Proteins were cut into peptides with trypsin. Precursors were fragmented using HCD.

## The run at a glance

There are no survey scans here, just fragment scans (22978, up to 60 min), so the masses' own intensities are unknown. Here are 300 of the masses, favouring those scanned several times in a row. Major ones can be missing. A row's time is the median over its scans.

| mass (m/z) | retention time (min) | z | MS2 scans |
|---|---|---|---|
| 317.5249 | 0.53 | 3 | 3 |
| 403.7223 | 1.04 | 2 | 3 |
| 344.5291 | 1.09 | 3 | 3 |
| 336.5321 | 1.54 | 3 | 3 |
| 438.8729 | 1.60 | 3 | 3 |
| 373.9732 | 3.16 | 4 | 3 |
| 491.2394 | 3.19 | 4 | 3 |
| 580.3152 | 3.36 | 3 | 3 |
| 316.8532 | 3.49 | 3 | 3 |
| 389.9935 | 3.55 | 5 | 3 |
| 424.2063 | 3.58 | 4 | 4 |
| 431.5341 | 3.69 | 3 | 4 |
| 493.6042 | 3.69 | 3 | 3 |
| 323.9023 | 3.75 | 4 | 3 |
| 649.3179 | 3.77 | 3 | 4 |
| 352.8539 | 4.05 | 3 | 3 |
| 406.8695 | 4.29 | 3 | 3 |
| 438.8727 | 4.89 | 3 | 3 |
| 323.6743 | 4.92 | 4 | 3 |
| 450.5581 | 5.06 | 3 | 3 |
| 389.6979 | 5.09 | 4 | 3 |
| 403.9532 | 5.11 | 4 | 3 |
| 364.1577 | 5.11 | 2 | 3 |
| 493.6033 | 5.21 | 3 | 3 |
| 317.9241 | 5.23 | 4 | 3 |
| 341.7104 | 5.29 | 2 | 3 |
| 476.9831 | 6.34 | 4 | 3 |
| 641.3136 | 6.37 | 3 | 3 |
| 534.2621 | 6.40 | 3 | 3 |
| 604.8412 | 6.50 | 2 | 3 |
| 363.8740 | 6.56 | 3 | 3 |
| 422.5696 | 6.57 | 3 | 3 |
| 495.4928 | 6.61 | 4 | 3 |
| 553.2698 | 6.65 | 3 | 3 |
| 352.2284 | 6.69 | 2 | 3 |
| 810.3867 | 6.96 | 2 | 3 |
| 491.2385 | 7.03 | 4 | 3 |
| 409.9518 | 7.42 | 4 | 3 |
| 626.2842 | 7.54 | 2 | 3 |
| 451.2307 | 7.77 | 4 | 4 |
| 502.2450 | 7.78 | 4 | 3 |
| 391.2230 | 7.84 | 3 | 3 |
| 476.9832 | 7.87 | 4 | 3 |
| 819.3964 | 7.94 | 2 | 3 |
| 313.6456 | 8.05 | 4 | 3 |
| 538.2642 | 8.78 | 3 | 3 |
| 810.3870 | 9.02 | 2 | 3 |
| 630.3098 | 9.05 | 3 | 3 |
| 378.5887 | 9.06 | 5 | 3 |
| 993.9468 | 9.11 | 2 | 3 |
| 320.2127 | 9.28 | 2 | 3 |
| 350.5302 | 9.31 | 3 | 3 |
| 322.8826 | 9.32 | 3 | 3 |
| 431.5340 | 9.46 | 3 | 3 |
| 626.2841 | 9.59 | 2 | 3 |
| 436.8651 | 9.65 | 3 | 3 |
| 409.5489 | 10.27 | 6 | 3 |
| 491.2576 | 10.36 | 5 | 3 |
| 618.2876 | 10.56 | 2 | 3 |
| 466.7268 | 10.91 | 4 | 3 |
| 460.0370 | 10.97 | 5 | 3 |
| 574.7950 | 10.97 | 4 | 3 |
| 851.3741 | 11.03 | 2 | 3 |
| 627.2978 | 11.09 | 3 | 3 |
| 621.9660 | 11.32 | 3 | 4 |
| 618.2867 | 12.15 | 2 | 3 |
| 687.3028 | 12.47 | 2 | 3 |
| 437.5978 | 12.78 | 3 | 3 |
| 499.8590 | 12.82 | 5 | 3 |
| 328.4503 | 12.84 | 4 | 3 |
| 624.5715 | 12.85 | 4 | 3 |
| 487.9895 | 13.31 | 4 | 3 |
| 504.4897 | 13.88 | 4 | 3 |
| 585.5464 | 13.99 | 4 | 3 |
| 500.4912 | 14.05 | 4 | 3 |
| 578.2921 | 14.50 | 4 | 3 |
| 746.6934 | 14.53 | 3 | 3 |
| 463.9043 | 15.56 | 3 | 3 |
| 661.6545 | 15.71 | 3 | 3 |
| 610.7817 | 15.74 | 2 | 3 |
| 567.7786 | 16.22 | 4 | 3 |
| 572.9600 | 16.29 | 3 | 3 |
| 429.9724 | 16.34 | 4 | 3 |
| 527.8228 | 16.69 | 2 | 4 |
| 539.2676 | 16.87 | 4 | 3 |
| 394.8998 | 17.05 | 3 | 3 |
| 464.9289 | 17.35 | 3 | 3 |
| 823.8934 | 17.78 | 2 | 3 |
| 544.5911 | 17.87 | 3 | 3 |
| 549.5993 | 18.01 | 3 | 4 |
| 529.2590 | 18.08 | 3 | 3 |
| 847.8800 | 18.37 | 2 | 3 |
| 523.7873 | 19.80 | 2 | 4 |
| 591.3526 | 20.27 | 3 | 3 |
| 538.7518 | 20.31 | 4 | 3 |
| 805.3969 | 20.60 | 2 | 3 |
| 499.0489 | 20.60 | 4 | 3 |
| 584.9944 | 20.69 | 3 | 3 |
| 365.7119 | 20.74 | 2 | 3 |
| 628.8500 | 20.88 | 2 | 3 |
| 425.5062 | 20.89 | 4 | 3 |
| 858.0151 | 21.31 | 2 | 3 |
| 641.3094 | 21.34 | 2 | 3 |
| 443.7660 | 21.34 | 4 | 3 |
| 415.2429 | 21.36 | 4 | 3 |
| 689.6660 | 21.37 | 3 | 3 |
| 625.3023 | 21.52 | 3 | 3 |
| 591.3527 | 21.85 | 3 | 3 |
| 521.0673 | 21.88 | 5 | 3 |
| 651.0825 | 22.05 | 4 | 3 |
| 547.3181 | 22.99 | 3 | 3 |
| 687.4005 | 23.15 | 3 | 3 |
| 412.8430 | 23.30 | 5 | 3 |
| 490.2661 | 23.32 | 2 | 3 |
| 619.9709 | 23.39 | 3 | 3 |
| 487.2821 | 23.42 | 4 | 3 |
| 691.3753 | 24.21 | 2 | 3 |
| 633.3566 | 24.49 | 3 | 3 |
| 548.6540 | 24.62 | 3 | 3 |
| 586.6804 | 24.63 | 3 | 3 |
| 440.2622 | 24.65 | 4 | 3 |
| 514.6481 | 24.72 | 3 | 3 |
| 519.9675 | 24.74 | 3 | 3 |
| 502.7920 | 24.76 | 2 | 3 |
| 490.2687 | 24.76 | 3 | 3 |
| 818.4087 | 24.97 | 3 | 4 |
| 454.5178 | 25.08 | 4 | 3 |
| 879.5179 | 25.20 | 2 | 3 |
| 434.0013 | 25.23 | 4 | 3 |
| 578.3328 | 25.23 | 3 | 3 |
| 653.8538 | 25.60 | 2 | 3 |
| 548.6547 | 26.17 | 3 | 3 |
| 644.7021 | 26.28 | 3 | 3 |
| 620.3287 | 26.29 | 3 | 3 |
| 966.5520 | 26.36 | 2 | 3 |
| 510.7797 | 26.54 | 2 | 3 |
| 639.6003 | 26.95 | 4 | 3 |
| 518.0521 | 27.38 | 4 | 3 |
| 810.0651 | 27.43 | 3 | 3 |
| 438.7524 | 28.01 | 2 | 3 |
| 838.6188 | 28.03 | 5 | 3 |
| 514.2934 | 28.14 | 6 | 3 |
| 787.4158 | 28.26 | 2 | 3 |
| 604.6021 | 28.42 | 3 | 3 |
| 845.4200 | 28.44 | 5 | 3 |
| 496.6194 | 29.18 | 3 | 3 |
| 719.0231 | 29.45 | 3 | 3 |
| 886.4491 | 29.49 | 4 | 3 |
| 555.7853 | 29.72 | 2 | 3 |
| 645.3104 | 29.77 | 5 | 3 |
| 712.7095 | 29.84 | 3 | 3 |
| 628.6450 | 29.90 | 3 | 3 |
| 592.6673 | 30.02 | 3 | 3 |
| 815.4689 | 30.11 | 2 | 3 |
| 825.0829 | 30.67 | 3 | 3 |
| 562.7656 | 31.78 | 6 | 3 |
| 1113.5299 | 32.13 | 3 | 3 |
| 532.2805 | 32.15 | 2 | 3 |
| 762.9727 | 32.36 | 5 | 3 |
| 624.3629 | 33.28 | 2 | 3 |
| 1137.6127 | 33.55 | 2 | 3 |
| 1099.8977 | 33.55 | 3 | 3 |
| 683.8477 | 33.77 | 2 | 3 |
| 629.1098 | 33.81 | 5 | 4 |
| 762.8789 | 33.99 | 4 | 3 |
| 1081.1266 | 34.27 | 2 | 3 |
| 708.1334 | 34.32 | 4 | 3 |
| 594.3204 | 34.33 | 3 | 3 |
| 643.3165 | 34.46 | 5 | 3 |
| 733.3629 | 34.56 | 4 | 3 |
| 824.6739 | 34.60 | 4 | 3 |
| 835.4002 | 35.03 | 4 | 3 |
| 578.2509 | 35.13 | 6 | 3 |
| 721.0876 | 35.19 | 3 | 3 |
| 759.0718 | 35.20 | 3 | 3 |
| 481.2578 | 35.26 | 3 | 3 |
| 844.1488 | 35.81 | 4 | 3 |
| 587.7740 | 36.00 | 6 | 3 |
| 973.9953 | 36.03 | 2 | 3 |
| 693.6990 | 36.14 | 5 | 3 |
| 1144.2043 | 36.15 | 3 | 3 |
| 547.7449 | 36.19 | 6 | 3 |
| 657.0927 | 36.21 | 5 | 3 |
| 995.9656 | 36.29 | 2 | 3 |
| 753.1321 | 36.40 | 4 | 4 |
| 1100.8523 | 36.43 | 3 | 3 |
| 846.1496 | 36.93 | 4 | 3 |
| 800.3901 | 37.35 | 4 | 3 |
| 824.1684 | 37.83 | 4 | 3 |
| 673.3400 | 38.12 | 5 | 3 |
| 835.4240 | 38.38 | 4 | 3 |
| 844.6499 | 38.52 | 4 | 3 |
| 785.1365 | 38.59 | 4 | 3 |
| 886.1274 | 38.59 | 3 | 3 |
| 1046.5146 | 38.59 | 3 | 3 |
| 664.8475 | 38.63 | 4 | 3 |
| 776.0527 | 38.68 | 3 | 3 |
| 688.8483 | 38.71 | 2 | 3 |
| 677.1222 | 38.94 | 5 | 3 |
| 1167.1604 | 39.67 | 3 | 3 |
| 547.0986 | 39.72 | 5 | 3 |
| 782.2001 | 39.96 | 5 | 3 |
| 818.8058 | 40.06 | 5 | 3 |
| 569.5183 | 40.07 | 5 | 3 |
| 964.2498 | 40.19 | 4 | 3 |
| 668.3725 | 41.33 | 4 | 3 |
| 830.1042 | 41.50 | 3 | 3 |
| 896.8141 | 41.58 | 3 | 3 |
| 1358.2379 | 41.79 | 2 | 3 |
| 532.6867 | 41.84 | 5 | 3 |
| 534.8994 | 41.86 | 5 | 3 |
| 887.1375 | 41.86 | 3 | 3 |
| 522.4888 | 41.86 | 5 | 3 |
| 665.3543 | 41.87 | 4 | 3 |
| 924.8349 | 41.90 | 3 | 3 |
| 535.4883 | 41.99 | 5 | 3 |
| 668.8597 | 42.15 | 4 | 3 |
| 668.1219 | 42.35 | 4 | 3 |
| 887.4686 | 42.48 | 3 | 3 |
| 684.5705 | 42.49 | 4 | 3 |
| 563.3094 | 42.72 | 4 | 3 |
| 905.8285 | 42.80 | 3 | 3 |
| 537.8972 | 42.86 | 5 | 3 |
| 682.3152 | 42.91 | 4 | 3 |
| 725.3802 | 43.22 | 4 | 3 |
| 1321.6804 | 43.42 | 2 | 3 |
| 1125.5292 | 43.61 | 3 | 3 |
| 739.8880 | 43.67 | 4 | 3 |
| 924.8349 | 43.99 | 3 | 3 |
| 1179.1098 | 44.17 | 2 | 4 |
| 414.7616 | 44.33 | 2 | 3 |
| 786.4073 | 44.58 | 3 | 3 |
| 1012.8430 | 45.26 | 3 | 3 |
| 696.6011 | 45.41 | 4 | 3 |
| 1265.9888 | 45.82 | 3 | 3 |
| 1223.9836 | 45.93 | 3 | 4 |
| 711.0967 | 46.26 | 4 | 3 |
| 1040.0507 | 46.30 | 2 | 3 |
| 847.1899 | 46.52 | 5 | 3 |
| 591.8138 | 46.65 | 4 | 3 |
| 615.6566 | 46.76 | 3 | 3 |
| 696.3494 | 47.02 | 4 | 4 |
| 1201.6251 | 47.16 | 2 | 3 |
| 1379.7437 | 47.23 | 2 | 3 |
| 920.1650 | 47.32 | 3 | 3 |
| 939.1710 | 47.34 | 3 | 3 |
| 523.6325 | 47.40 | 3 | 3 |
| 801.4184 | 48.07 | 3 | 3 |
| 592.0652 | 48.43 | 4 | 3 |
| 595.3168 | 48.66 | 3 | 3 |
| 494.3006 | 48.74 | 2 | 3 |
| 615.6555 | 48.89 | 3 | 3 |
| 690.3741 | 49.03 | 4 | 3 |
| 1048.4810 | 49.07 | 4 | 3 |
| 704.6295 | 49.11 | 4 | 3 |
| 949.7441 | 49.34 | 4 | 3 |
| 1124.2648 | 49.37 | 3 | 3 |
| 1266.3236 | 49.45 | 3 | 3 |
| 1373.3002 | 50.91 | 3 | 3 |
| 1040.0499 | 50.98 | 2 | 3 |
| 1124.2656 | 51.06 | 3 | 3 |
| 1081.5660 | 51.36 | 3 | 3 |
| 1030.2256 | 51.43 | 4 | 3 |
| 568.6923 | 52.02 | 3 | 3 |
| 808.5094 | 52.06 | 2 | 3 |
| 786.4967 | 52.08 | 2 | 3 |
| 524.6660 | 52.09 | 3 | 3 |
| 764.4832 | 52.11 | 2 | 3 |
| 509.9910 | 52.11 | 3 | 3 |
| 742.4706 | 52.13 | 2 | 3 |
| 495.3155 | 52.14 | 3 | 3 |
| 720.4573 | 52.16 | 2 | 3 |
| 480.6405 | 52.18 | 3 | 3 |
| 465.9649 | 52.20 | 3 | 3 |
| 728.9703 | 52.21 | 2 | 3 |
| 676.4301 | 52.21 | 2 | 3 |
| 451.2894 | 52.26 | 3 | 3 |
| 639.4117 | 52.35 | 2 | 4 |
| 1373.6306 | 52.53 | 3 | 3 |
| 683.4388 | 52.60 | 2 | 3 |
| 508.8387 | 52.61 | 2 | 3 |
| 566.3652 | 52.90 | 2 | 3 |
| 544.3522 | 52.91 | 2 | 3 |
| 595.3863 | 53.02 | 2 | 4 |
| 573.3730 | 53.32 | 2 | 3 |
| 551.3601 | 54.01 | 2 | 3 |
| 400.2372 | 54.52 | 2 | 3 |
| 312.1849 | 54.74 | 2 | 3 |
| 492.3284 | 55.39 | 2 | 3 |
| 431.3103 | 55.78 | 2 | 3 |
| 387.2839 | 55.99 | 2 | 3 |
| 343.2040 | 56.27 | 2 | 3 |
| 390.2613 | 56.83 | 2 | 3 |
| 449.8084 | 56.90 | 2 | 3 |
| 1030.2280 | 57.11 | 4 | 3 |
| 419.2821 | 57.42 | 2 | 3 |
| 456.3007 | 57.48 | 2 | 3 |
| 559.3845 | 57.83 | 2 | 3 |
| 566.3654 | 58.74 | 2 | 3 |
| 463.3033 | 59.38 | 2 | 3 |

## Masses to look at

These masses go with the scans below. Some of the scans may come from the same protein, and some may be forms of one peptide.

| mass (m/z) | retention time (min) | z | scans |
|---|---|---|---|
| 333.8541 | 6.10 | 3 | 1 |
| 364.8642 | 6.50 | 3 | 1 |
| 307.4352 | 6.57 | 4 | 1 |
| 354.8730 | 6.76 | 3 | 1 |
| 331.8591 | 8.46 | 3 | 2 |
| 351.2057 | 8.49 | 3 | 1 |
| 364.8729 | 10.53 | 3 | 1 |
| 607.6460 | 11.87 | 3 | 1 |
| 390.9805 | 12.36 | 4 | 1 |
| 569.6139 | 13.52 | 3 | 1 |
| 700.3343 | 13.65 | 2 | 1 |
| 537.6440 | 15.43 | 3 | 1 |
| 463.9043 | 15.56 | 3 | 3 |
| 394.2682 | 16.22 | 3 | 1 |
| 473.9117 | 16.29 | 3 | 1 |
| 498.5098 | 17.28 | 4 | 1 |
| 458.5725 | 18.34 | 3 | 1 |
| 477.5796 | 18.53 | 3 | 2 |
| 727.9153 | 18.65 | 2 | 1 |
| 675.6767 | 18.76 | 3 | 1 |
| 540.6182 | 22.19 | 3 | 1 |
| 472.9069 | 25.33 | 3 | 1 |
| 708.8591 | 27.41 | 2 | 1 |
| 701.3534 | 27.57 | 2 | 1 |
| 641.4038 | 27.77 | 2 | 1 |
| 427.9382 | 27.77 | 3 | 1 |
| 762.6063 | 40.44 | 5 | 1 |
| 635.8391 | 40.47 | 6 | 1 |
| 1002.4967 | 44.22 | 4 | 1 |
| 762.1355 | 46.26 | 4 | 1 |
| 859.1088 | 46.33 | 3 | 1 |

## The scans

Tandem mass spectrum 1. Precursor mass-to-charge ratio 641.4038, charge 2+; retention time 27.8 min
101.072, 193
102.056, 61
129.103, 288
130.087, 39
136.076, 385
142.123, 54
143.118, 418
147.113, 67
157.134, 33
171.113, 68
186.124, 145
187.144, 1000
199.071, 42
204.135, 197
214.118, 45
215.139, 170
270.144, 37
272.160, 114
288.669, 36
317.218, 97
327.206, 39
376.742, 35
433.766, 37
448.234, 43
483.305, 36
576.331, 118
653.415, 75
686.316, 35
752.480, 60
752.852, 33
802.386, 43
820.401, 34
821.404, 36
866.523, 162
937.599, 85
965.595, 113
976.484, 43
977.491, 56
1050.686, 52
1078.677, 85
Peaks accounted for:
129.10 → y1-H2O+
130.09 → y1-NH3+
147.11 → y1+
186.12 → y2-H2O+
204.14 → y2+
317.22 → y3+
327.21 → b6++
376.74 → b7++
433.77 → b8++
483.31 → b9++
653.42 → b6+
752.48 → b7+
866.52 → b8+
937.60 → a9+
965.60 → b9+
1050.69 → a10+
1078.68 → b10+
First choice: GRLNVLVNVLGK 0.98

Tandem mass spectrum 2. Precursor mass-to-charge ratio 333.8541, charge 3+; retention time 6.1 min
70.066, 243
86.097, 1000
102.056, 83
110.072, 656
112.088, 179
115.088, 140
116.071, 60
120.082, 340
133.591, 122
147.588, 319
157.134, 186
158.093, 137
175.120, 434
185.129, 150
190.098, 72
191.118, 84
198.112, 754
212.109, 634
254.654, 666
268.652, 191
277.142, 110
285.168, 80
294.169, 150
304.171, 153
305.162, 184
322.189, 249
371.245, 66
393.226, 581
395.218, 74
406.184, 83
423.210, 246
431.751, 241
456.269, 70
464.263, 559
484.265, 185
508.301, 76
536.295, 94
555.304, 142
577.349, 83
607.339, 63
Peaks accounted for:
86.10 → Imm-L/I
102.06 → Imm-E
110.07 → Imm-H
112.09 → Imm-R-NH3
120.08 → Imm-F
147.59 → b2++
157.13 → int. IA-CO
158.09 → y1-NH3+
175.12 → y1+
185.13 → int. IA
212.11 → b3++
268.65 → b4++
277.14 → b2-NH3+
294.17 → b2+
304.17 → b5++
305.16 → y2-NH3+
322.19 → y2+
393.23 → y3+
395.22 → a3+
406.18 → b3-NH3+
423.21 → b3+
431.75 → y7++
464.26 → y4+
508.30 → a4+
536.30 → b4+
577.35 → y5+
607.34 → b5+
First choice: HREIAAFR 0.99

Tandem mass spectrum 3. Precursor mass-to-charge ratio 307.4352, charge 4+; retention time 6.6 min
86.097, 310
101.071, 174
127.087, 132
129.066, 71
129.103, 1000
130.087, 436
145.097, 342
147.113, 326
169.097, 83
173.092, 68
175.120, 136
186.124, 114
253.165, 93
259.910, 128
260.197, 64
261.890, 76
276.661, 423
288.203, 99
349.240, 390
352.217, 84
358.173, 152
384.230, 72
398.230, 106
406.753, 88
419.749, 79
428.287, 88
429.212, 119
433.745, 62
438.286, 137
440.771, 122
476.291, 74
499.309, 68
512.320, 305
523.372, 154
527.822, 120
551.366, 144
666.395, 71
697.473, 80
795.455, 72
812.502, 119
Peaks accounted for:
86.10 → Imm-L/I
129.10 → y1-H2O+
130.09 → y1-NH3+
145.10 → a2+
147.11 → y1+
173.09 → b2+
260.20 → y2+
349.24 → y6++
352.22 → y10+++
358.17 → int. GGKD
406.75 → y7++
428.29 → y4+
438.29 → int. LRPA
499.31 → y9++
527.82 → y10++
697.47 → y6+
812.50 → y7+
First choice: TAGGKDLRPALK 0.99

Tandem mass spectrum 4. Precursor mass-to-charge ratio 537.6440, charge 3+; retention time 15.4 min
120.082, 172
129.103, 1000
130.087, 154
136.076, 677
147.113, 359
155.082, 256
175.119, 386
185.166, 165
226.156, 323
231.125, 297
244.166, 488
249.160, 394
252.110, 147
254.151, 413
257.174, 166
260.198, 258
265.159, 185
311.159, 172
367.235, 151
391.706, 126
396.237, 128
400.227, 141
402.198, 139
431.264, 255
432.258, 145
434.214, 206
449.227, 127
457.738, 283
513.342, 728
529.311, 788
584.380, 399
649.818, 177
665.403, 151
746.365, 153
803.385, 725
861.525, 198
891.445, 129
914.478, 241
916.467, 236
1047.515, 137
Peaks accounted for:
129.10 → y1-H2O+
130.09 → y1-NH3+
147.11 → y1+
254.15 → int. PGV
257.17 → y5++
260.20 → y2+
367.24 → int. PGVL
400.23 → b7++
449.23 → b8-NH3++
457.74 → b8++
513.34 → y5+
584.38 → y6+
914.48 → b8+
First choice: RKITQGDDLAPGVLK 0.90

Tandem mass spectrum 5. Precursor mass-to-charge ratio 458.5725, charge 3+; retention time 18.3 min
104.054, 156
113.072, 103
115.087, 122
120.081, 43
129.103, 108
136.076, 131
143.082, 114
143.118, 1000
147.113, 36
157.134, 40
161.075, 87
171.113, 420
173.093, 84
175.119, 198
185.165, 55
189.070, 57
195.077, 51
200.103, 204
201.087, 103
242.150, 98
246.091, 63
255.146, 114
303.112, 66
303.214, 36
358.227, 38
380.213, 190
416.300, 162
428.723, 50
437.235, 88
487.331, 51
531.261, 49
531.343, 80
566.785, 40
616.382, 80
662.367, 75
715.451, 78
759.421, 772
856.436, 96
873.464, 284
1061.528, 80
Peaks accounted for:
104.05 → Imm-M
115.09 → int. AA-CO
143.08 → int. AA
143.12 → a2+
161.08 → int. GM-CO
171.11 → b2+
175.12 → y1+
189.07 → int. GM
200.10 → int. AAG
242.15 → b3+
246.09 → int. MN
303.11 → int. GMN
303.21 → y2+
380.21 → y6++
416.30 → y3+
428.72 → y7-NH3++
437.24 → y7++
531.26 → y9++
566.79 → y10++
662.37 → y5+
759.42 → y6+
856.44 → y7-NH3+
873.46 → y7+
1061.53 → y9+
First choice: AVAAGMNPMDLKR 0.99

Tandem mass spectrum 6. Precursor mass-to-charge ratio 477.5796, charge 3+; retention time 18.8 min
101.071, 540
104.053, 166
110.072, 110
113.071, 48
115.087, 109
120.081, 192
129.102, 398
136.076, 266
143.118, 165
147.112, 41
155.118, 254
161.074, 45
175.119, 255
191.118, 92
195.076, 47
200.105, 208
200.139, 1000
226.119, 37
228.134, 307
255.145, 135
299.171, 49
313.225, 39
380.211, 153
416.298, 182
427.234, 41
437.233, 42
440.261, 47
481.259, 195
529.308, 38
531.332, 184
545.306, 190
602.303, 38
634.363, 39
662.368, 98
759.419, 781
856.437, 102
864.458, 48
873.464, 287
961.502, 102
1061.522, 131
Relative to scan 5, this peptide measures about 57.02 Da heavier. Recurring here: that scan's y1+, y3+, y5+, y6+, y6++, y7+, y7++ and y9+. Moved by the same mass: that scan's b2+ to 228.13, b3+ to 299.17.
Peaks accounted for:
101.07 → a1+
104.05 → Imm-M
175.12 → y1+
200.11 → int. AAG
200.14 → a2+
228.13 → b2+
299.17 → b3+
380.21 → y6++
416.30 → y3+
427.23 → b5+
437.23 → y7++
531.33 → y4+
602.30 → y11++
662.37 → y5+
759.42 → y6+
856.44 → y7-NH3+
873.46 → y7+
1061.52 → y9+
First choice: (cam)-AVAAGMNPMDLKR 0.70 or something unlisted 0.30

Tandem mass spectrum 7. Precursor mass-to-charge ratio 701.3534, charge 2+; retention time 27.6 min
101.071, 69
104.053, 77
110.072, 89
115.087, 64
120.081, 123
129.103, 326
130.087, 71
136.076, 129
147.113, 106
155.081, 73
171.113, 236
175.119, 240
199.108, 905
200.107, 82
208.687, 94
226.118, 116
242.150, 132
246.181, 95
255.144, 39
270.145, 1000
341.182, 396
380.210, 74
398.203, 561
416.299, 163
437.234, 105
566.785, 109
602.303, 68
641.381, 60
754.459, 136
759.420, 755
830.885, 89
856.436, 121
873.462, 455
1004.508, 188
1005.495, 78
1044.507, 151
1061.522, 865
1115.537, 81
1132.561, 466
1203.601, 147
Against scan 5, the neutral mass is about 28.00 Da heavier. Shared peaks include scan 5's y1+, y3+, y6+, y6++, y7+, y7++, y9+ and y10++. Shifted by that mass: that scan's b2+ to 199.11, b3+ to 270.15.
Peaks accounted for:
104.05 → Imm-M
171.11 → a2+
175.12 → y1+
199.11 → b2+
242.15 → a3+
270.15 → b3+
341.18 → b4+
380.21 → y6++
398.20 → b5+
416.30 → y3+
437.23 → y7++
566.79 → y10++
602.30 → y11++
759.42 → y6+
856.44 → y7-NH3+
873.46 → y7+
1004.51 → y8+
1044.51 → y9-NH3+
1061.52 → y9+
1115.54 → y10-NH3+
1132.56 → y10+
1203.60 → y11+
First choice: (fo)-AVAAGMNPMDLKR 0.90

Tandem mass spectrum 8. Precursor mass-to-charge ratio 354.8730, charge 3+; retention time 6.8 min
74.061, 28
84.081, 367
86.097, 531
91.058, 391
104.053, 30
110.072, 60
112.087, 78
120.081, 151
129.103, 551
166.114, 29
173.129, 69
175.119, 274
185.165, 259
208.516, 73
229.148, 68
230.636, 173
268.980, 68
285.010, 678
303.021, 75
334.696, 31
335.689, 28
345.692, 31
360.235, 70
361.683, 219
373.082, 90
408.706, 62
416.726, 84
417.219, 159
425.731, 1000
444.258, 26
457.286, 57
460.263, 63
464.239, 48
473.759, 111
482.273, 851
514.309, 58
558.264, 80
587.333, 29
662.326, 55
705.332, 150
Peaks accounted for:
84.08 → Imm-K-NH3
86.10 → Imm-L/I
112.09 → Imm-R-NH3
120.08 → Imm-F
175.12 → y1+
185.17 → a2+
230.64 → y3++
361.68 → y5++
416.73 → y6-H2O++
417.22 → y6-NH3++
425.73 → y6++
460.26 → y3+
473.76 → y7-NH3++
482.27 → y7++
558.26 → y4-NH3+
705.33 → y5-NH3+
First choice: VLKFDRER 0.99

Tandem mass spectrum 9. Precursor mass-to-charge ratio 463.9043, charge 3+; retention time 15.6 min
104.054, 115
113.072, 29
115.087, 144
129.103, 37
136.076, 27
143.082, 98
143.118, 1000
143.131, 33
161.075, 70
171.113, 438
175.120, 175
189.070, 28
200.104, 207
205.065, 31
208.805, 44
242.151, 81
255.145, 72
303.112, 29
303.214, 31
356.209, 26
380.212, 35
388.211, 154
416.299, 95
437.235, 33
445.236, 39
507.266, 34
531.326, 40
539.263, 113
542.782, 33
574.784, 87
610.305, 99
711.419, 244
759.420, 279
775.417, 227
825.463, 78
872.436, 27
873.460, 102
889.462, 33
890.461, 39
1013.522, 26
Against scan 5, this peptide measures about 16.00 Da heavier. Shared peaks include that scan's b2+, b3+, y1+, y2+ and y3+. Shifted by that mass, divided by the ion's charge: that scan's y6+ to 775.42, y6++ to 388.21, y7+ to 889.46, y7++ to 445.24, y9++ to 539.26.
Peaks accounted for:
104.05 → Imm-M
115.09 → int. AA-CO
143.08 → int. AA
143.12 → a2+
161.08 → int. GM-CO
171.11 → b2+
175.12 → y1+
189.07 → int. GM
200.10 → int. AAG
242.15 → b3+
303.11 → int. GMN
303.21 → y2+
388.21 → y6++
416.30 → y3+
445.24 → y7++
507.27 → y9-CH4SO++
531.33 → y4+
539.26 → y9++
542.78 → y10-CH4SO++
574.78 → y10++
610.31 → y11++
711.42 → y6-CH4SO+
775.42 → y6+
825.46 → y7-CH4SO+
872.44 → y7-NH3+
889.46 → y7+
1013.52 → y9-CH4SO+
First choice: AVAAGMNPM(ox)DLKR 0.90 or AVAAGM(ox)NPMDLKR 0.10
Too few site-determining ions to place the modification firmly.

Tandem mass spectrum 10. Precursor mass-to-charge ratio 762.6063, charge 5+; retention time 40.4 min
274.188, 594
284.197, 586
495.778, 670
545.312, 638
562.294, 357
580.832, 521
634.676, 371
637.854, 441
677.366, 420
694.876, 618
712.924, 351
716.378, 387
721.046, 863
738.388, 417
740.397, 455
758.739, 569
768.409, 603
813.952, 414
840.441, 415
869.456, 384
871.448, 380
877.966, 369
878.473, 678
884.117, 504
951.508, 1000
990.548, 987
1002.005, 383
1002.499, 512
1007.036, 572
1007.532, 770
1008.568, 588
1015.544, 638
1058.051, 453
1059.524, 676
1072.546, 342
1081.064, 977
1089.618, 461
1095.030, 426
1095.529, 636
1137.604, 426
Peaks accounted for:
274.19 → y2+
284.20 → int. ILG
495.78 → b10++
545.31 → b11++
580.83 → b12++
634.68 → y16+++
637.85 → b13++
677.37 → y17+++
694.88 → b14++
712.92 → y12++
721.05 → y18+++
758.74 → y19+++
768.41 → b15++
813.95 → y14++
951.51 → y16++
990.55 → b10+
1007.04 → y17-NH3++
1007.53 → y17-NH3++ iso1
1015.54 → y17++
1072.55 → y18-NH3++
1081.06 → y18++
1089.62 → b11+
1137.60 → y19++
First choice: LHALRVDGGAVANNFLMQFQSDILGTRVERPEVR 0.90

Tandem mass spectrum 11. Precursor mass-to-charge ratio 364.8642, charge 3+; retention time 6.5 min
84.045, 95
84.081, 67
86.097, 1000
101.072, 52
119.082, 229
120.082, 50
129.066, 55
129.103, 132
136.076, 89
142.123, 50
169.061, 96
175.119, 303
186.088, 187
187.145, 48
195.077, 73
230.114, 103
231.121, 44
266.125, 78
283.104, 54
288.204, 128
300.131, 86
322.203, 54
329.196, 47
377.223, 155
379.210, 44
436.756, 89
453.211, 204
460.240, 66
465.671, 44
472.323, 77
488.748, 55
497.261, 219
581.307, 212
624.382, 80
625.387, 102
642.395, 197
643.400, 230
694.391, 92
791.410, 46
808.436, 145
Peaks accounted for:
84.05 → Imm-Q-NH3
84.08 → Imm-K-NH3
86.10 → Imm-L/I
101.07 → Imm-Q
129.10 → a2+
136.08 → Imm-Y
175.12 → y1+
186.09 → int. GQ
300.13 → int. GQN
453.21 → y3+
460.24 → y7-NH3++
488.75 → y8-NH3++
497.26 → y8++
581.31 → y4+
694.39 → y5+
791.41 → y6-NH3+
808.44 → y6+
First choice: VGQNLKYDR 0.99

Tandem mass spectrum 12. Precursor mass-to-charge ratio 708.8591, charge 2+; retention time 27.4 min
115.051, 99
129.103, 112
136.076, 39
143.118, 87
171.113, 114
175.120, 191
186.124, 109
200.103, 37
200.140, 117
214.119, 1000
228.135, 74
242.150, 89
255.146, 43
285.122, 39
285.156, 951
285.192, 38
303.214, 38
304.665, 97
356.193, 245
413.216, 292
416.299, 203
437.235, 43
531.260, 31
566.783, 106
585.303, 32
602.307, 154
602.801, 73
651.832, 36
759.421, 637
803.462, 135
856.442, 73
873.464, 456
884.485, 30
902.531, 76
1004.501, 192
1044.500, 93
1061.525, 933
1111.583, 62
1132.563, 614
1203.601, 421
Against scan 5, this peptide measures about 43.01 Da heavier. Shared peaks include scan 5's y1+, y2+, y3+, y6+, y7+, y7++, y9+ and y10++. Shifted by that mass: scan 5's b2+ to 214.12, b3+ to 285.16.
Peaks accounted for:
115.05 → b1+
143.12 → int. VA-CO
171.11 → int. VA
175.12 → y1+
186.12 → a2+
200.10 → int. AAG
214.12 → b2+
242.15 → int. VAA
285.16 → b3+
303.21 → y2+
356.19 → b4+
413.22 → b5+
416.30 → y3+
437.24 → y7++
566.78 → y10++
602.31 → y11++
651.83 → y12++
759.42 → y6+
856.44 → y7-NH3+
873.46 → y7+
1004.50 → y8+
1044.50 → y9-NH3+
1061.53 → y9+
1132.56 → y10+
1203.60 → y11+
First choice: (carb)-AVAAGMNPMDLKR 0.90

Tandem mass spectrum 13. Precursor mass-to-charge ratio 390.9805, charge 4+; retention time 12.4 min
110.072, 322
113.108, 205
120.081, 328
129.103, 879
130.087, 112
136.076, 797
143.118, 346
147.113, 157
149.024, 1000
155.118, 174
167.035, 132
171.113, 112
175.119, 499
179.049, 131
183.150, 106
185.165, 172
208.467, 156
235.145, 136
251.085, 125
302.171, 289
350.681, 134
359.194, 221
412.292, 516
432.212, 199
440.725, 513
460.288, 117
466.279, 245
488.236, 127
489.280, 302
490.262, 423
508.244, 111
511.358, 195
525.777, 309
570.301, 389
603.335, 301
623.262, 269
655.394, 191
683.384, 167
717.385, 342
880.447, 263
Peaks accounted for:
110.07 → Imm-H
136.08 → Imm-Y
143.12 → int. AV-CO
171.11 → int. AV
175.12 → y1+
302.17 → y4++
350.68 → y5-NH3++
359.19 → y5++
412.29 → b4+
432.21 → y6-NH3++
440.73 → y6++
466.28 → y3+
490.26 → y7++
511.36 → b5+
525.78 → y8++
603.34 → y4+
717.39 → y5+
880.45 → y6+
First choice: KVLAVAVYNHYKR 0.99

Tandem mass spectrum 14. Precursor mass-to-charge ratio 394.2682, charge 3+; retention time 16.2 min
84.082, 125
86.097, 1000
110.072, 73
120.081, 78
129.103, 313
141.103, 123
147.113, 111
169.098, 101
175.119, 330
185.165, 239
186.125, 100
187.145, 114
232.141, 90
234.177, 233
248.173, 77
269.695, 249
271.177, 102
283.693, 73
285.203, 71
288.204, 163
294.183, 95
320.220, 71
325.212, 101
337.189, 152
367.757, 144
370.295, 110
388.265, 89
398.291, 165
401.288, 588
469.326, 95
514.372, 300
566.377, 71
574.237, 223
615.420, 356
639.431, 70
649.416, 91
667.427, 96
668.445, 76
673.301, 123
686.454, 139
Peaks accounted for:
84.08 → Imm-K-NH3
86.10 → Imm-L/I
141.10 → int. PA-CO
169.10 → int. PA
175.12 → y1+
248.17 → b4++
271.18 → y2-NH3+
283.69 → b5++
285.20 → b2+
288.20 → y2+
325.21 → b6-H2O++
370.30 → a3+
388.27 → p-H2O+++
398.29 → b3+
401.29 → y3+
514.37 → y4+
566.38 → b5+
615.42 → y5+
639.43 → a6+
649.42 → b6-H2O+
667.43 → b6+
668.45 → y6-H2O+
686.45 → y6+
First choice: RKLPATIILR 0.99

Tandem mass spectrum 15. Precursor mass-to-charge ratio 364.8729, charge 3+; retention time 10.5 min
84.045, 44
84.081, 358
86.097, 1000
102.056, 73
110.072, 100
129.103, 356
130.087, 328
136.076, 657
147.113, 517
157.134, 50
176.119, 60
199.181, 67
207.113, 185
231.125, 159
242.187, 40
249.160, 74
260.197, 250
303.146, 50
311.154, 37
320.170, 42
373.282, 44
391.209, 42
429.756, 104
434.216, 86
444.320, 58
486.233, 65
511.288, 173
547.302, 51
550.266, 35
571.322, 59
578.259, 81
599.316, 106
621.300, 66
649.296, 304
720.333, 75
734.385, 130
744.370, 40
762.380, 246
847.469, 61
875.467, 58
Peaks accounted for:
84.05 → Imm-E-H2O
84.08 → Imm-K-NH3
86.10 → Imm-L/I
102.06 → Imm-E
129.10 → y1-H2O+
130.09 → y1-NH3+
136.08 → Imm-Y
147.11 → y1+
207.11 → a2+
242.19 → y2-H2O+
260.20 → y2+
320.17 → int. YR
373.28 → y3+
391.21 → b3+
429.76 → y7++
444.32 → y4+
486.23 → int. REEA
511.29 → y8++
578.26 → int. YREE
621.30 → a5+
649.30 → b5+
720.33 → b6+
First choice: AYREEAIIK 0.99

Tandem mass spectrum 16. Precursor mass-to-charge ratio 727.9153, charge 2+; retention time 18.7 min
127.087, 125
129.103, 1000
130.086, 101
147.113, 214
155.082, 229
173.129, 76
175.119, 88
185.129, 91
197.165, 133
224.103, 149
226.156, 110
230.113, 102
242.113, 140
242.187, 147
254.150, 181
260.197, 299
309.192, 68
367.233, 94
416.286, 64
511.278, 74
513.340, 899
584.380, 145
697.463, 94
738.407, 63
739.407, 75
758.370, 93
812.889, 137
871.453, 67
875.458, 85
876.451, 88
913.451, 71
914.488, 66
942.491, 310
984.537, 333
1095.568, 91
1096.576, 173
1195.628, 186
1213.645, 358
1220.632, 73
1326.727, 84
Compared with scan 4, the neutral mass is about 156.09 Da lighter. Recurring here: scan 4's y1+, y2+, y5+ and y6+. Moved by the same mass: that scan's b8+ to 758.37 (b7+ here).
Peaks accounted for:
127.09 → int. PG-CO
129.10 → y1-H2O+
130.09 → y1-NH3+
147.11 → y1+
155.08 → int. PG
185.13 → int. LA
230.11 → int. TQ
242.19 → b2+
254.15 → int. PGV
260.20 → y2+
367.23 → int. PGVL
416.29 → y4+
513.34 → y5+
584.38 → y6+
697.46 → y7+
758.37 → b7+
871.45 → b8+
942.49 → b9+
984.54 → y10+
1095.57 → y11-NH3+
1195.63 → b12+
1213.65 → y12+
1326.73 → y13+
First choice: KITQGDDLAPGVLK 0.99

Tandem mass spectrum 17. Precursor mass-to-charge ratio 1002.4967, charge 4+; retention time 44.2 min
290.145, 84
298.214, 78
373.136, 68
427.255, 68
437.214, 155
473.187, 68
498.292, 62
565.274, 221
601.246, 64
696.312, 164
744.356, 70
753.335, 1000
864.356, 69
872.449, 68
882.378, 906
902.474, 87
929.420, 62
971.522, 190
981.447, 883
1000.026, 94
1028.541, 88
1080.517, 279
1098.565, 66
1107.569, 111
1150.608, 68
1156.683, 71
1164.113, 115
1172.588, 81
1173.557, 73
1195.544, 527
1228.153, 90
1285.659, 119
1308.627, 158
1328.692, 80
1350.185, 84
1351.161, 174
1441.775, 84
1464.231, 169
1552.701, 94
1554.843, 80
Peaks accounted for:
290.15 → y2+
298.21 → b3+
373.14 → int. QDE
427.26 → b4+
437.21 → y3+
473.19 → int. DELD
498.29 → b5+
565.27 → y4+
696.31 → y5+
744.36 → b7+
753.34 → y6+
872.45 → b8+
882.38 → y7+
971.52 → b9+
981.45 → y8+
1000.03 → b19++
1028.54 → b10+
1080.52 → y9+
1098.57 → b22-H2O++
1107.57 → b22++
1164.11 → b23++
1195.54 → y10+
1228.15 → b24++
1308.63 → y11+
1350.19 → b26++
1441.78 → b14+
1464.23 → b28++
1552.70 → y13+
1554.84 → b15+
First choice: LIAEAMDKVGKEGVITVEDGTGLQDELDVVEGMQFDR 0.99

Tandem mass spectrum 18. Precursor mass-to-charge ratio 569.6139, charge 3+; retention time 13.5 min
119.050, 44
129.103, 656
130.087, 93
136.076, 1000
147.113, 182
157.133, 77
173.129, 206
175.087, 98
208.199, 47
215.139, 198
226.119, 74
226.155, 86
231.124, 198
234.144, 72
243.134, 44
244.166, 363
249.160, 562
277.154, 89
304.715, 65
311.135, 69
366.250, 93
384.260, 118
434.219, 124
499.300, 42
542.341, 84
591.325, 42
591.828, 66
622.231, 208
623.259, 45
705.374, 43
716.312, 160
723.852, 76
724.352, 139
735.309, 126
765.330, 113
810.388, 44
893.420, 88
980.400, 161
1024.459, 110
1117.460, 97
Peaks accounted for:
129.10 → y1-H2O+
130.09 → y1-NH3+
147.11 → y1+
215.14 → a2+
234.14 → y2+
243.13 → b2+
434.22 → y4+
723.85 → y13-H2O++
765.33 → y7+
893.42 → y8+
1024.46 → y9+
First choice: LEQQALMKESDEASK 0.99

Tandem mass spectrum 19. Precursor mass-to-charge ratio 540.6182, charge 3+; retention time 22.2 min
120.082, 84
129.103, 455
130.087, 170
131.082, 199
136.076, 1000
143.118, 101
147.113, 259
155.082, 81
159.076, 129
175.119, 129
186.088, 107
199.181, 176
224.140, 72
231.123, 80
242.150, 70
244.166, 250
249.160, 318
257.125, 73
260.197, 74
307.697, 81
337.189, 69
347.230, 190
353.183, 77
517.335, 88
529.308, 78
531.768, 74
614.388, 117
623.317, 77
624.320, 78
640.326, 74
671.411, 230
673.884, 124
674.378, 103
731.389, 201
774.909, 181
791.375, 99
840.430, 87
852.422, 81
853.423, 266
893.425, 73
Peaks accounted for:
129.10 → y1-H2O+
130.09 → y1-NH3+
131.08 → a2+
136.08 → Imm-Y
147.11 → y1+
155.08 → int. GP
159.08 → b2+
260.20 → y2+
307.70 → y6++
347.23 → y3+
517.34 → y5+
614.39 → y6+
671.41 → y7+
731.39 → y14++
774.91 → y15++
First choice: ASN(deam)GRGIYEGPGISIK 0.95

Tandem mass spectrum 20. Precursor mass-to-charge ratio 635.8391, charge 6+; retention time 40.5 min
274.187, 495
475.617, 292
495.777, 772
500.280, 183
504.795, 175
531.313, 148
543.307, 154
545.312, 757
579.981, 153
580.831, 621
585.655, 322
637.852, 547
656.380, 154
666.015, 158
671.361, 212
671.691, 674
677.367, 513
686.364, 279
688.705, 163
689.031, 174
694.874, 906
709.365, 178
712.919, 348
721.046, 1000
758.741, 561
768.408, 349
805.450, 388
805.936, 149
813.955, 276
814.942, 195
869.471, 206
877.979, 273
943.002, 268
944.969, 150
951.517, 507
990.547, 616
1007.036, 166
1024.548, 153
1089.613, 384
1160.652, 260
Peaks accounted for:
274.19 → y2+
475.62 → y12+++
495.78 → b10++
500.28 → y4+
545.31 → b11++
580.83 → b12++
585.66 → y15+++
637.85 → b13++
656.38 → y5+
677.37 → y17+++
686.36 → b14-NH3++
694.87 → b14++
712.92 → y12++
721.05 → y18+++
758.74 → y19+++
768.41 → b15++
813.96 → y14++
869.47 → y15-NH3++
877.98 → y15++
943.00 → y16-NH3++
951.52 → y16++
990.55 → b10+
1007.04 → y17-NH3++
1089.61 → b11+
1160.65 → b12+
First choice: LHALRVDGGAVANNFLMQFQSDILGTRVERPEVR isolated at M+1 0.80 or LHALRVDGGAVANNFLMQ(deam)FQSDILGTRVERPEVR 0.05
A deamidated peptide is hard to tell from a heavier isotope of the unmodified one.

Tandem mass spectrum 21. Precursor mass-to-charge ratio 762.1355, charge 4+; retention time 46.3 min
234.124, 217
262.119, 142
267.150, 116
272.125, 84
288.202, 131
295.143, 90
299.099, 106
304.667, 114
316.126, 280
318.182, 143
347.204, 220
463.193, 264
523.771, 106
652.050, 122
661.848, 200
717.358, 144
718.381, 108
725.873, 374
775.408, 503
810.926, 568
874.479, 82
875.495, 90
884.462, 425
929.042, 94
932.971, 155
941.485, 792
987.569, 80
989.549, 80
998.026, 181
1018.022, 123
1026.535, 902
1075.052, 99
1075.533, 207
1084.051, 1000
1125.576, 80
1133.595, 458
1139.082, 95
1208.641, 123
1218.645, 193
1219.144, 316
Peaks accounted for:
234.12 → int. NF-CO
262.12 → int. NF
267.15 → int. FF-CO
272.13 → int. VDG
295.14 → int. FF
299.10 → b3-NH3+
316.13 → b3+
318.18 → int. FGL
347.20 → y3+
463.19 → b4+
523.77 → y9++
661.85 → y11++
717.36 → y12-NH3++
725.87 → y12++
775.41 → y13++
810.93 → y14++
884.46 → y15++
932.97 → y16-NH3++
941.49 → y16++
998.03 → y17++
1018.02 → y18-NH3++
1026.54 → y18++
1075.05 → y19-H2O++
1075.53 → y19-NH3++
1084.05 → y19++
1218.65 → y22++
1219.14 → y22++ iso1
First choice: NSNFFGLVDGLNFAVQYLGKNERDTAR 0.99

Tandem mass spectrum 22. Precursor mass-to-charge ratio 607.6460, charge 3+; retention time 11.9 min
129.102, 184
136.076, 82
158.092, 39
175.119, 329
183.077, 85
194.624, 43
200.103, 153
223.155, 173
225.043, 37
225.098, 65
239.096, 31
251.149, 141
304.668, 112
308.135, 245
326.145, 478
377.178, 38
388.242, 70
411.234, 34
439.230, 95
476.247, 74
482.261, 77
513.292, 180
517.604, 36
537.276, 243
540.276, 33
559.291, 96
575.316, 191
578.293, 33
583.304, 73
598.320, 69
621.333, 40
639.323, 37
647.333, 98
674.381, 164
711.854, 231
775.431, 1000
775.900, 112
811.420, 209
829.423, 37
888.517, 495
Peaks accounted for:
136.08 → Imm-Y
158.09 → y1-NH3+
175.12 → y1+
183.08 → b2-NH3+
194.62 → y3++
200.10 → b2+
388.24 → y3+
517.60 → y13+++
583.30 → y10++
647.33 → y11++
711.85 → y12++
775.90 → y13++
811.42 → y14++
829.42 → y7-NH3+
First choice: AQAKEQGYVETLDGRR 0.90
Likely also present: TSHITVVVSDR/2 at m/z 607.33, with b3+ 326.15, y3+ 377.18, b4+ 439.23, y4+ 476.25, b5+ 540.28, y5+ 575.32, y6+ 674.38, y7+ 775.43, y8+ 888.52

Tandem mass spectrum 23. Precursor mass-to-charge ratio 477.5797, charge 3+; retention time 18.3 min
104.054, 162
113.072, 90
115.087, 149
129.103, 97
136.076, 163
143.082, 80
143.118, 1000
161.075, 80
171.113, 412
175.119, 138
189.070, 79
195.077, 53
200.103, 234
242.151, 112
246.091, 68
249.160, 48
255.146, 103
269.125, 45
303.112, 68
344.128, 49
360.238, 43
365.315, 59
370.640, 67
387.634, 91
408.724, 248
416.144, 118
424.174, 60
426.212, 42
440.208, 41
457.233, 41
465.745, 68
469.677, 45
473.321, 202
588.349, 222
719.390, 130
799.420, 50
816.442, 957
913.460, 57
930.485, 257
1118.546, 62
Against scan 5, this peptide measures about 57.02 Da heavier. Recurring here: that scan's b2+, b3+ and y1+. Shifted by that mass, divided by the ion's charge: that scan's y2+ to 360.24, y3+ to 473.32, y5+ to 719.39, y6+ to 816.44, y6++ to 408.72.
Peaks accounted for:
104.05 → Imm-M
115.09 → int. AA-CO
143.08 → int. AA
143.12 → a2+
161.08 → int. GM-CO
171.11 → b2+
175.12 → y1+
189.07 → int. GM
200.10 → int. AAG
242.15 → b3+
246.09 → int. MN
303.11 → int. GMN
344.13 → int. PMD
360.24 → y2+
408.72 → y6++
457.23 → y7-NH3++
465.75 → y7++
473.32 → y3+
588.35 → y4+
719.39 → y5+
799.42 → y6-NH3+
816.44 → y6+
913.46 → y7-NH3+
930.49 → y7+
1118.55 → y9+
First choice: AVAAGMNPMDLK(cam)R 0.90

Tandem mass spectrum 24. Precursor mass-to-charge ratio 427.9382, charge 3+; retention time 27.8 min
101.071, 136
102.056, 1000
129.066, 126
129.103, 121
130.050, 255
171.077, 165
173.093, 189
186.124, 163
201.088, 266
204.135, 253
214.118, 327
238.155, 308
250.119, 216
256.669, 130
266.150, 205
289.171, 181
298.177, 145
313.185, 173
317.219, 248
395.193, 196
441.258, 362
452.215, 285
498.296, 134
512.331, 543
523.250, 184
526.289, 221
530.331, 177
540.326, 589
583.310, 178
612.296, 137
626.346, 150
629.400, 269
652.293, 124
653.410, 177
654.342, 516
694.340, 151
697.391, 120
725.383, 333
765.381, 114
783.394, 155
Same neutral mass as scan 1, at another charge and at about the same time. Recurring here: that scan's b6+, y2+ and y3+.
Peaks accounted for:
129.10 → y1-H2O+
186.12 → y2-H2O+
204.14 → y2+
313.19 → int. VNV
317.22 → y3+
441.26 → b4+
512.33 → a5+
530.33 → y5+
540.33 → b5+
629.40 → y6+
653.41 → b6+
First choice: GRLNVLVNVLGK 0.99

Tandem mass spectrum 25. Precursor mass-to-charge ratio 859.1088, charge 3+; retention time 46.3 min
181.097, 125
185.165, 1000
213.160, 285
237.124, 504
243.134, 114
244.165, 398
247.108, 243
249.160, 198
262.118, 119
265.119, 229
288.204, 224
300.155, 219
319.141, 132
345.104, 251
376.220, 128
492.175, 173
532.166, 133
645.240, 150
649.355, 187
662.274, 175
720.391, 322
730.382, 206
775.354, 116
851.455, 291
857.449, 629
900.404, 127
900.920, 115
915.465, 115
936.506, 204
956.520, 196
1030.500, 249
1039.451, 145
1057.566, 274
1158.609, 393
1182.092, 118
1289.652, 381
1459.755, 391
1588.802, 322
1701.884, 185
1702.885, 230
Peaks accounted for:
185.17 → a2+
213.16 → b2+
243.13 → int. IE
262.12 → int. NF
300.16 → int. IEG
319.14 → int. NFG
345.10 → int. N(deam)DN
376.22 → y3+
492.18 → int. N(deam)DNF
649.36 → y6+
720.39 → y7+
730.38 → y14++
851.46 → y16++
857.45 → y8+
936.51 → y18++
956.52 → y9+
1057.57 → y10+
1158.61 → y11+
1182.09 → y22++
1289.65 → y12+
1459.76 → y14+
1588.80 → y15+
1701.88 → y16+
1702.89 → y16+ iso1
First choice: VIN(deam)DNFGIIEGLMTTVHATTATQK 0.45 or VINDN(deam)FGIIEGLMTTVHATTATQK 0.45
Too few site-determining ions to place the modification firmly.

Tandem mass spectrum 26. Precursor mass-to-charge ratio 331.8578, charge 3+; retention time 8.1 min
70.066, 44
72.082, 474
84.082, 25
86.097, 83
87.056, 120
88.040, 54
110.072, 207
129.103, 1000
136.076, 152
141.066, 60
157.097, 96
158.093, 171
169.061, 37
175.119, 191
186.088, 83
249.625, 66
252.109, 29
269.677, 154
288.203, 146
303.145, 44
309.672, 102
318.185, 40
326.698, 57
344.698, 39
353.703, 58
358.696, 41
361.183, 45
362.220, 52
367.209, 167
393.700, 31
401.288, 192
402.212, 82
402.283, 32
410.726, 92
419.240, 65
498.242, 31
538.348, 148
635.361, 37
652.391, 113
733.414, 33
Peaks accounted for:
72.08 → Imm-V
86.10 → Imm-L/I
87.06 → Imm-N
110.07 → Imm-H
129.10 → a2+
157.10 → b2+
158.09 → y1-NH3+
175.12 → y1+
186.09 → int. NA
252.11 → int. NH
269.68 → y4++
288.20 → y2+
318.19 → y5-NH3++
326.70 → y5++
353.70 → y6-NH3++
362.22 → y6++
401.29 → y3+
410.73 → y7-NH3++
419.24 → y7++
538.35 → y4+
635.36 → y5-NH3+
652.39 → y5+
First choice: GVNANHIIR 0.99

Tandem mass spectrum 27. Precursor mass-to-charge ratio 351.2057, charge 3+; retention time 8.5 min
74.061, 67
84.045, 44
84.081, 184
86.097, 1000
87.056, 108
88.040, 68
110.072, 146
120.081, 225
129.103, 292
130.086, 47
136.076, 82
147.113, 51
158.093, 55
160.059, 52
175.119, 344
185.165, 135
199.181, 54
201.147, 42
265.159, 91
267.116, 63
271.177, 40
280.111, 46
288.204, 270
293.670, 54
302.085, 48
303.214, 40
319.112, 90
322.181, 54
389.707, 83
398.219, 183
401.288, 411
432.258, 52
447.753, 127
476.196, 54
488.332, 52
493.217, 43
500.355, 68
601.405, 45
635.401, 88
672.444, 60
Peaks accounted for:
74.06 → Imm-T
84.05 → Imm-Q-NH3
86.10 → Imm-L/I
87.06 → a1+
110.07 → Imm-H
158.09 → y1-NH3+
175.12 → y1+
201.15 → y3++
271.18 → y2-NH3+
288.20 → y2+
401.29 → y3+
500.36 → y4+
601.41 → y5+
672.44 → y6+
First choice: NQHATVLIR 0.99

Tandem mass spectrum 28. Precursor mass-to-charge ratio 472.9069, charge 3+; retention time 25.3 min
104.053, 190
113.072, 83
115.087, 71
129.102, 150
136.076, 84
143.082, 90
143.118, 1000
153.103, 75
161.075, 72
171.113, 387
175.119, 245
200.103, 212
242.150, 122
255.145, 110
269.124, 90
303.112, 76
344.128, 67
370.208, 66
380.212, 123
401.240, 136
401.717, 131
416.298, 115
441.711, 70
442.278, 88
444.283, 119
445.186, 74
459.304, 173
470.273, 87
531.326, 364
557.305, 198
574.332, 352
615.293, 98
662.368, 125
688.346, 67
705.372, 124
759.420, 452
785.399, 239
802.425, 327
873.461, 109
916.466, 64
Against scan 23, this peptide measures about 14.02 Da lighter. Recurring here: scan 23's b2+, b3+ and y1+. Moved by the same mass, divided by the ion's charge: that scan's y3+ to 459.30, y4+ to 574.33, y5+ to 705.37, y6+ to 802.43, y6++ to 401.72.
Peaks accounted for:
104.05 → Imm-M
115.09 → int. AA-CO
143.08 → int. AA
143.12 → a2+
153.10 → b2-H2O+
171.11 → b2+
175.12 → y1+
200.10 → int. AAG
242.15 → b3+
303.11 → int. GMN
344.13 → int. PMD
370.21 → b5+
401.72 → y6++
442.28 → y3-NH3+
459.30 → y3+
557.31 → y4-NH3+
574.33 → y4+
615.29 → b7+
688.35 → y5-NH3+
705.37 → y5+
785.40 → y6-NH3+
802.43 → y6+
916.47 → y7+
First choice: AVAAGMNPMDLK(carb)R 0.90

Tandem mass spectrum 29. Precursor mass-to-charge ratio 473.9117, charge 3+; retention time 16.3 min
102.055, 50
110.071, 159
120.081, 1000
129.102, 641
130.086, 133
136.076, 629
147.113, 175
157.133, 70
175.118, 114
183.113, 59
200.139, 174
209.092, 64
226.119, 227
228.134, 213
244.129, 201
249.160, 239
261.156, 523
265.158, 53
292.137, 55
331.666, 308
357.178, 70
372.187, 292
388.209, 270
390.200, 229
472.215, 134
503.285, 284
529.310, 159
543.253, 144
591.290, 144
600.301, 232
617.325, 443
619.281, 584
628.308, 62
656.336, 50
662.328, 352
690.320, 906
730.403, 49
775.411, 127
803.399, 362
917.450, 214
Peaks accounted for:
102.06 → Imm-E
120.08 → Imm-F
129.10 → y1-H2O+
130.09 → y1-NH3+
147.11 → y1+
200.14 → int. LN-CO
228.13 → int. LN
244.13 → y2-NH3+
261.16 → y2+
357.18 → int. NLE
372.19 → y3-H2O+
390.20 → y3+
472.22 → int. GREE
503.29 → y4+
591.29 → a5+
600.30 → y5-NH3+
617.33 → y5+
619.28 → b5+
628.31 → b11-H2O++
662.33 → a6+
690.32 → b6+
730.40 → y6+
775.41 → a7+
803.40 → b7+
917.45 → b8+
First choice: FGREEALNLENK 0.99

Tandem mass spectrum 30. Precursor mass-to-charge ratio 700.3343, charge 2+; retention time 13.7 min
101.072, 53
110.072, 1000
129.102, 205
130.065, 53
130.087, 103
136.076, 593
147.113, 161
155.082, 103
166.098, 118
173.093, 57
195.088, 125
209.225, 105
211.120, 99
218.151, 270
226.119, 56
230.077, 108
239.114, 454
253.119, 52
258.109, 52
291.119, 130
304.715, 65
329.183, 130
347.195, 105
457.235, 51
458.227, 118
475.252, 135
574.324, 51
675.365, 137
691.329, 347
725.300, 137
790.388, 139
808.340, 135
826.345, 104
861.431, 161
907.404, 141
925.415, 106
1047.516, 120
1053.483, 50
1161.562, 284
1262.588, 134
Peaks accounted for:
101.07 → Imm-Q
110.07 → Imm-H
129.10 → y1-H2O+
130.09 → y1-NH3+
147.11 → y1+
211.12 → a2+
218.15 → y2+
239.11 → b2+
258.11 → int. QE
329.18 → y3-H2O+
347.20 → y3+
457.24 → y4-H2O+
458.23 → y4-NH3+
475.25 → y4+
574.32 → y5+
675.37 → y6+
691.33 → p-H2O++
725.30 → b6+
790.39 → y7+
808.34 → b7-H2O+
826.35 → b7+
861.43 → y8+
907.40 → b8-H2O+
925.42 → b8+
1047.52 → y9+
1053.48 → b9+
1161.56 → y10+
1262.59 → y11+
First choice: HTNWADTVQEAK 0.99

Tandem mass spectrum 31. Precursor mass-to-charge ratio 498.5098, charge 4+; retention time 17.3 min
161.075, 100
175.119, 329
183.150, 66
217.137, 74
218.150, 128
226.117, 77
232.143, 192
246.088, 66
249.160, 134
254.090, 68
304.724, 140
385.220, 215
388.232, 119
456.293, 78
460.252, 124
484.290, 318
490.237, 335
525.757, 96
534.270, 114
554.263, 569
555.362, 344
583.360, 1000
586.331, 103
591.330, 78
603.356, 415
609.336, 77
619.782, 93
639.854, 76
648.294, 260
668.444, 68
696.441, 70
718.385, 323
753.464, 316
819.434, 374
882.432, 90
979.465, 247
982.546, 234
Peaks accounted for:
175.12 → y1+
385.22 → b3+
388.23 → y3+
456.29 → a4+
484.29 → b4+
490.24 → y8++
525.76 → y9++
554.26 → y10++
555.36 → a5+
583.36 → b5+
586.33 → y5-NH3+
603.36 → y5+
619.78 → y11++
648.29 → y12++
668.44 → a6+
696.44 → b6+
718.39 → y6+
753.46 → b7+
819.43 → y7+
979.47 → y8+
First choice: LRDVVIGMGAC(cam)TDSKVNR 0.99

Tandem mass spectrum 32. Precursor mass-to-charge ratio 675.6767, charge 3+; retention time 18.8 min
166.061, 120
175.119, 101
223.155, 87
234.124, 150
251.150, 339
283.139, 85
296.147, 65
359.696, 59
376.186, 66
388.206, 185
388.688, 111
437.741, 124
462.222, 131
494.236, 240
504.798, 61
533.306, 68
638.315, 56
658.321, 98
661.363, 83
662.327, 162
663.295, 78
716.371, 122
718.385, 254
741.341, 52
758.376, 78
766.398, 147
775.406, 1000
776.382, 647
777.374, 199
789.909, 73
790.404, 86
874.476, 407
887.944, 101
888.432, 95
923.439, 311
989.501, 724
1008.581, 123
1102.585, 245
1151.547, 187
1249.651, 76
Peaks accounted for:
175.12 → y1+
223.16 → a2+
251.15 → b2+
283.14 → int. PAN
296.15 → b6++
359.70 → y7++
376.19 → int. FLD
388.21 → y8++
388.69 → b8++
437.74 → y9++
462.22 → b9++
494.24 → b5+
533.31 → y4+
658.32 → int. PANFLD
661.36 → y6+
662.33 → b7+
718.39 → y7+
758.38 → y8-NH3+
766.40 → y15++
775.41 → y8+
874.48 → y9+
887.94 → y18++
923.44 → b9+
989.50 → y10+
1102.59 → y11+
1151.55 → b11+
1249.65 → y12+
First choice: LHGGEPANFLDVGGGATKER 0.99

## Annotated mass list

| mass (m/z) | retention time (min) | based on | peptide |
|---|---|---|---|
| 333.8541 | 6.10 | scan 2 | HREIAAFR |
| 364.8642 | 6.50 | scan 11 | VGQNLKYDR |
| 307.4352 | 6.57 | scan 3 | TAGGKDLRPALK |
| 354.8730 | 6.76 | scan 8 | VLKFDRER |
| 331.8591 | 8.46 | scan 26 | GVNANHIIR |
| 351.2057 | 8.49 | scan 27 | NQHATVLIR |
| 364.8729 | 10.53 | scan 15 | AYREEAIIK |
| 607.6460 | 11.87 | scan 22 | AQAKEQGYVETLDGRR |
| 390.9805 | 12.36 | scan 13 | KVLAVAVYNHYKR |
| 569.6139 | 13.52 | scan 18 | LEQQALMKESDEASK |
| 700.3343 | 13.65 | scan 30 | HTNWADTVQEAK |
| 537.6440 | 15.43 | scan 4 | RKITQGDDLAPGVLK |
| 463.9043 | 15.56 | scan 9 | AVAAGMNPM(ox)DLKR (site uncertain) |
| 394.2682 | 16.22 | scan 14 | RKLPATIILR |
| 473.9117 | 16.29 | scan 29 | FGREEALNLENK |
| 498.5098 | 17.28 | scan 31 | LRDVVIGMGAC(cam)TDSKVNR |
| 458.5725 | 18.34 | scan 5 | AVAAGMNPMDLKR |
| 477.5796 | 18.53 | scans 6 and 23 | AVAAGMNPMDLK(cam)R |
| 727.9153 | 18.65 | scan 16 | KITQGDDLAPGVLK |
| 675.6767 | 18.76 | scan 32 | LHGGEPANFLDVGGGATKER |
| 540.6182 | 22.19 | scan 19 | ASN(deam)GRGIYEGPGISIK |
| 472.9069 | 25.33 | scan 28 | AVAAGMNPMDLK(carb)R |
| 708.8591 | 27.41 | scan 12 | (carb)-AVAAGMNPMDLKR |
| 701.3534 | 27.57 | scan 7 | (fo)-AVAAGMNPMDLKR |
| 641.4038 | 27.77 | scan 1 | GRLNVLVNVLGK |
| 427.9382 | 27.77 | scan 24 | GRLNVLVNVLGK |
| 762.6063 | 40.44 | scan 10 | LHALRVDGGAVANNFLMQFQSDILGTRVERPEVR |
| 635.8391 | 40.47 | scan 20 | LHALRVDGGAVANNFLMQFQSDILGTRVERPEVR isolated at M+1 (uncertain) |
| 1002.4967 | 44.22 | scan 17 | LIAEAMDKVGKEGVITVEDGTGLQDELDVVEGMQFDR |
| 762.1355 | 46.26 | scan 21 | NSNFFGLVDGLNFAVQYLGKNERDTAR |
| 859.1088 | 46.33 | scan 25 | VIN(deam)DNFGIIEGLMTTVHATTATQK (site uncertain) |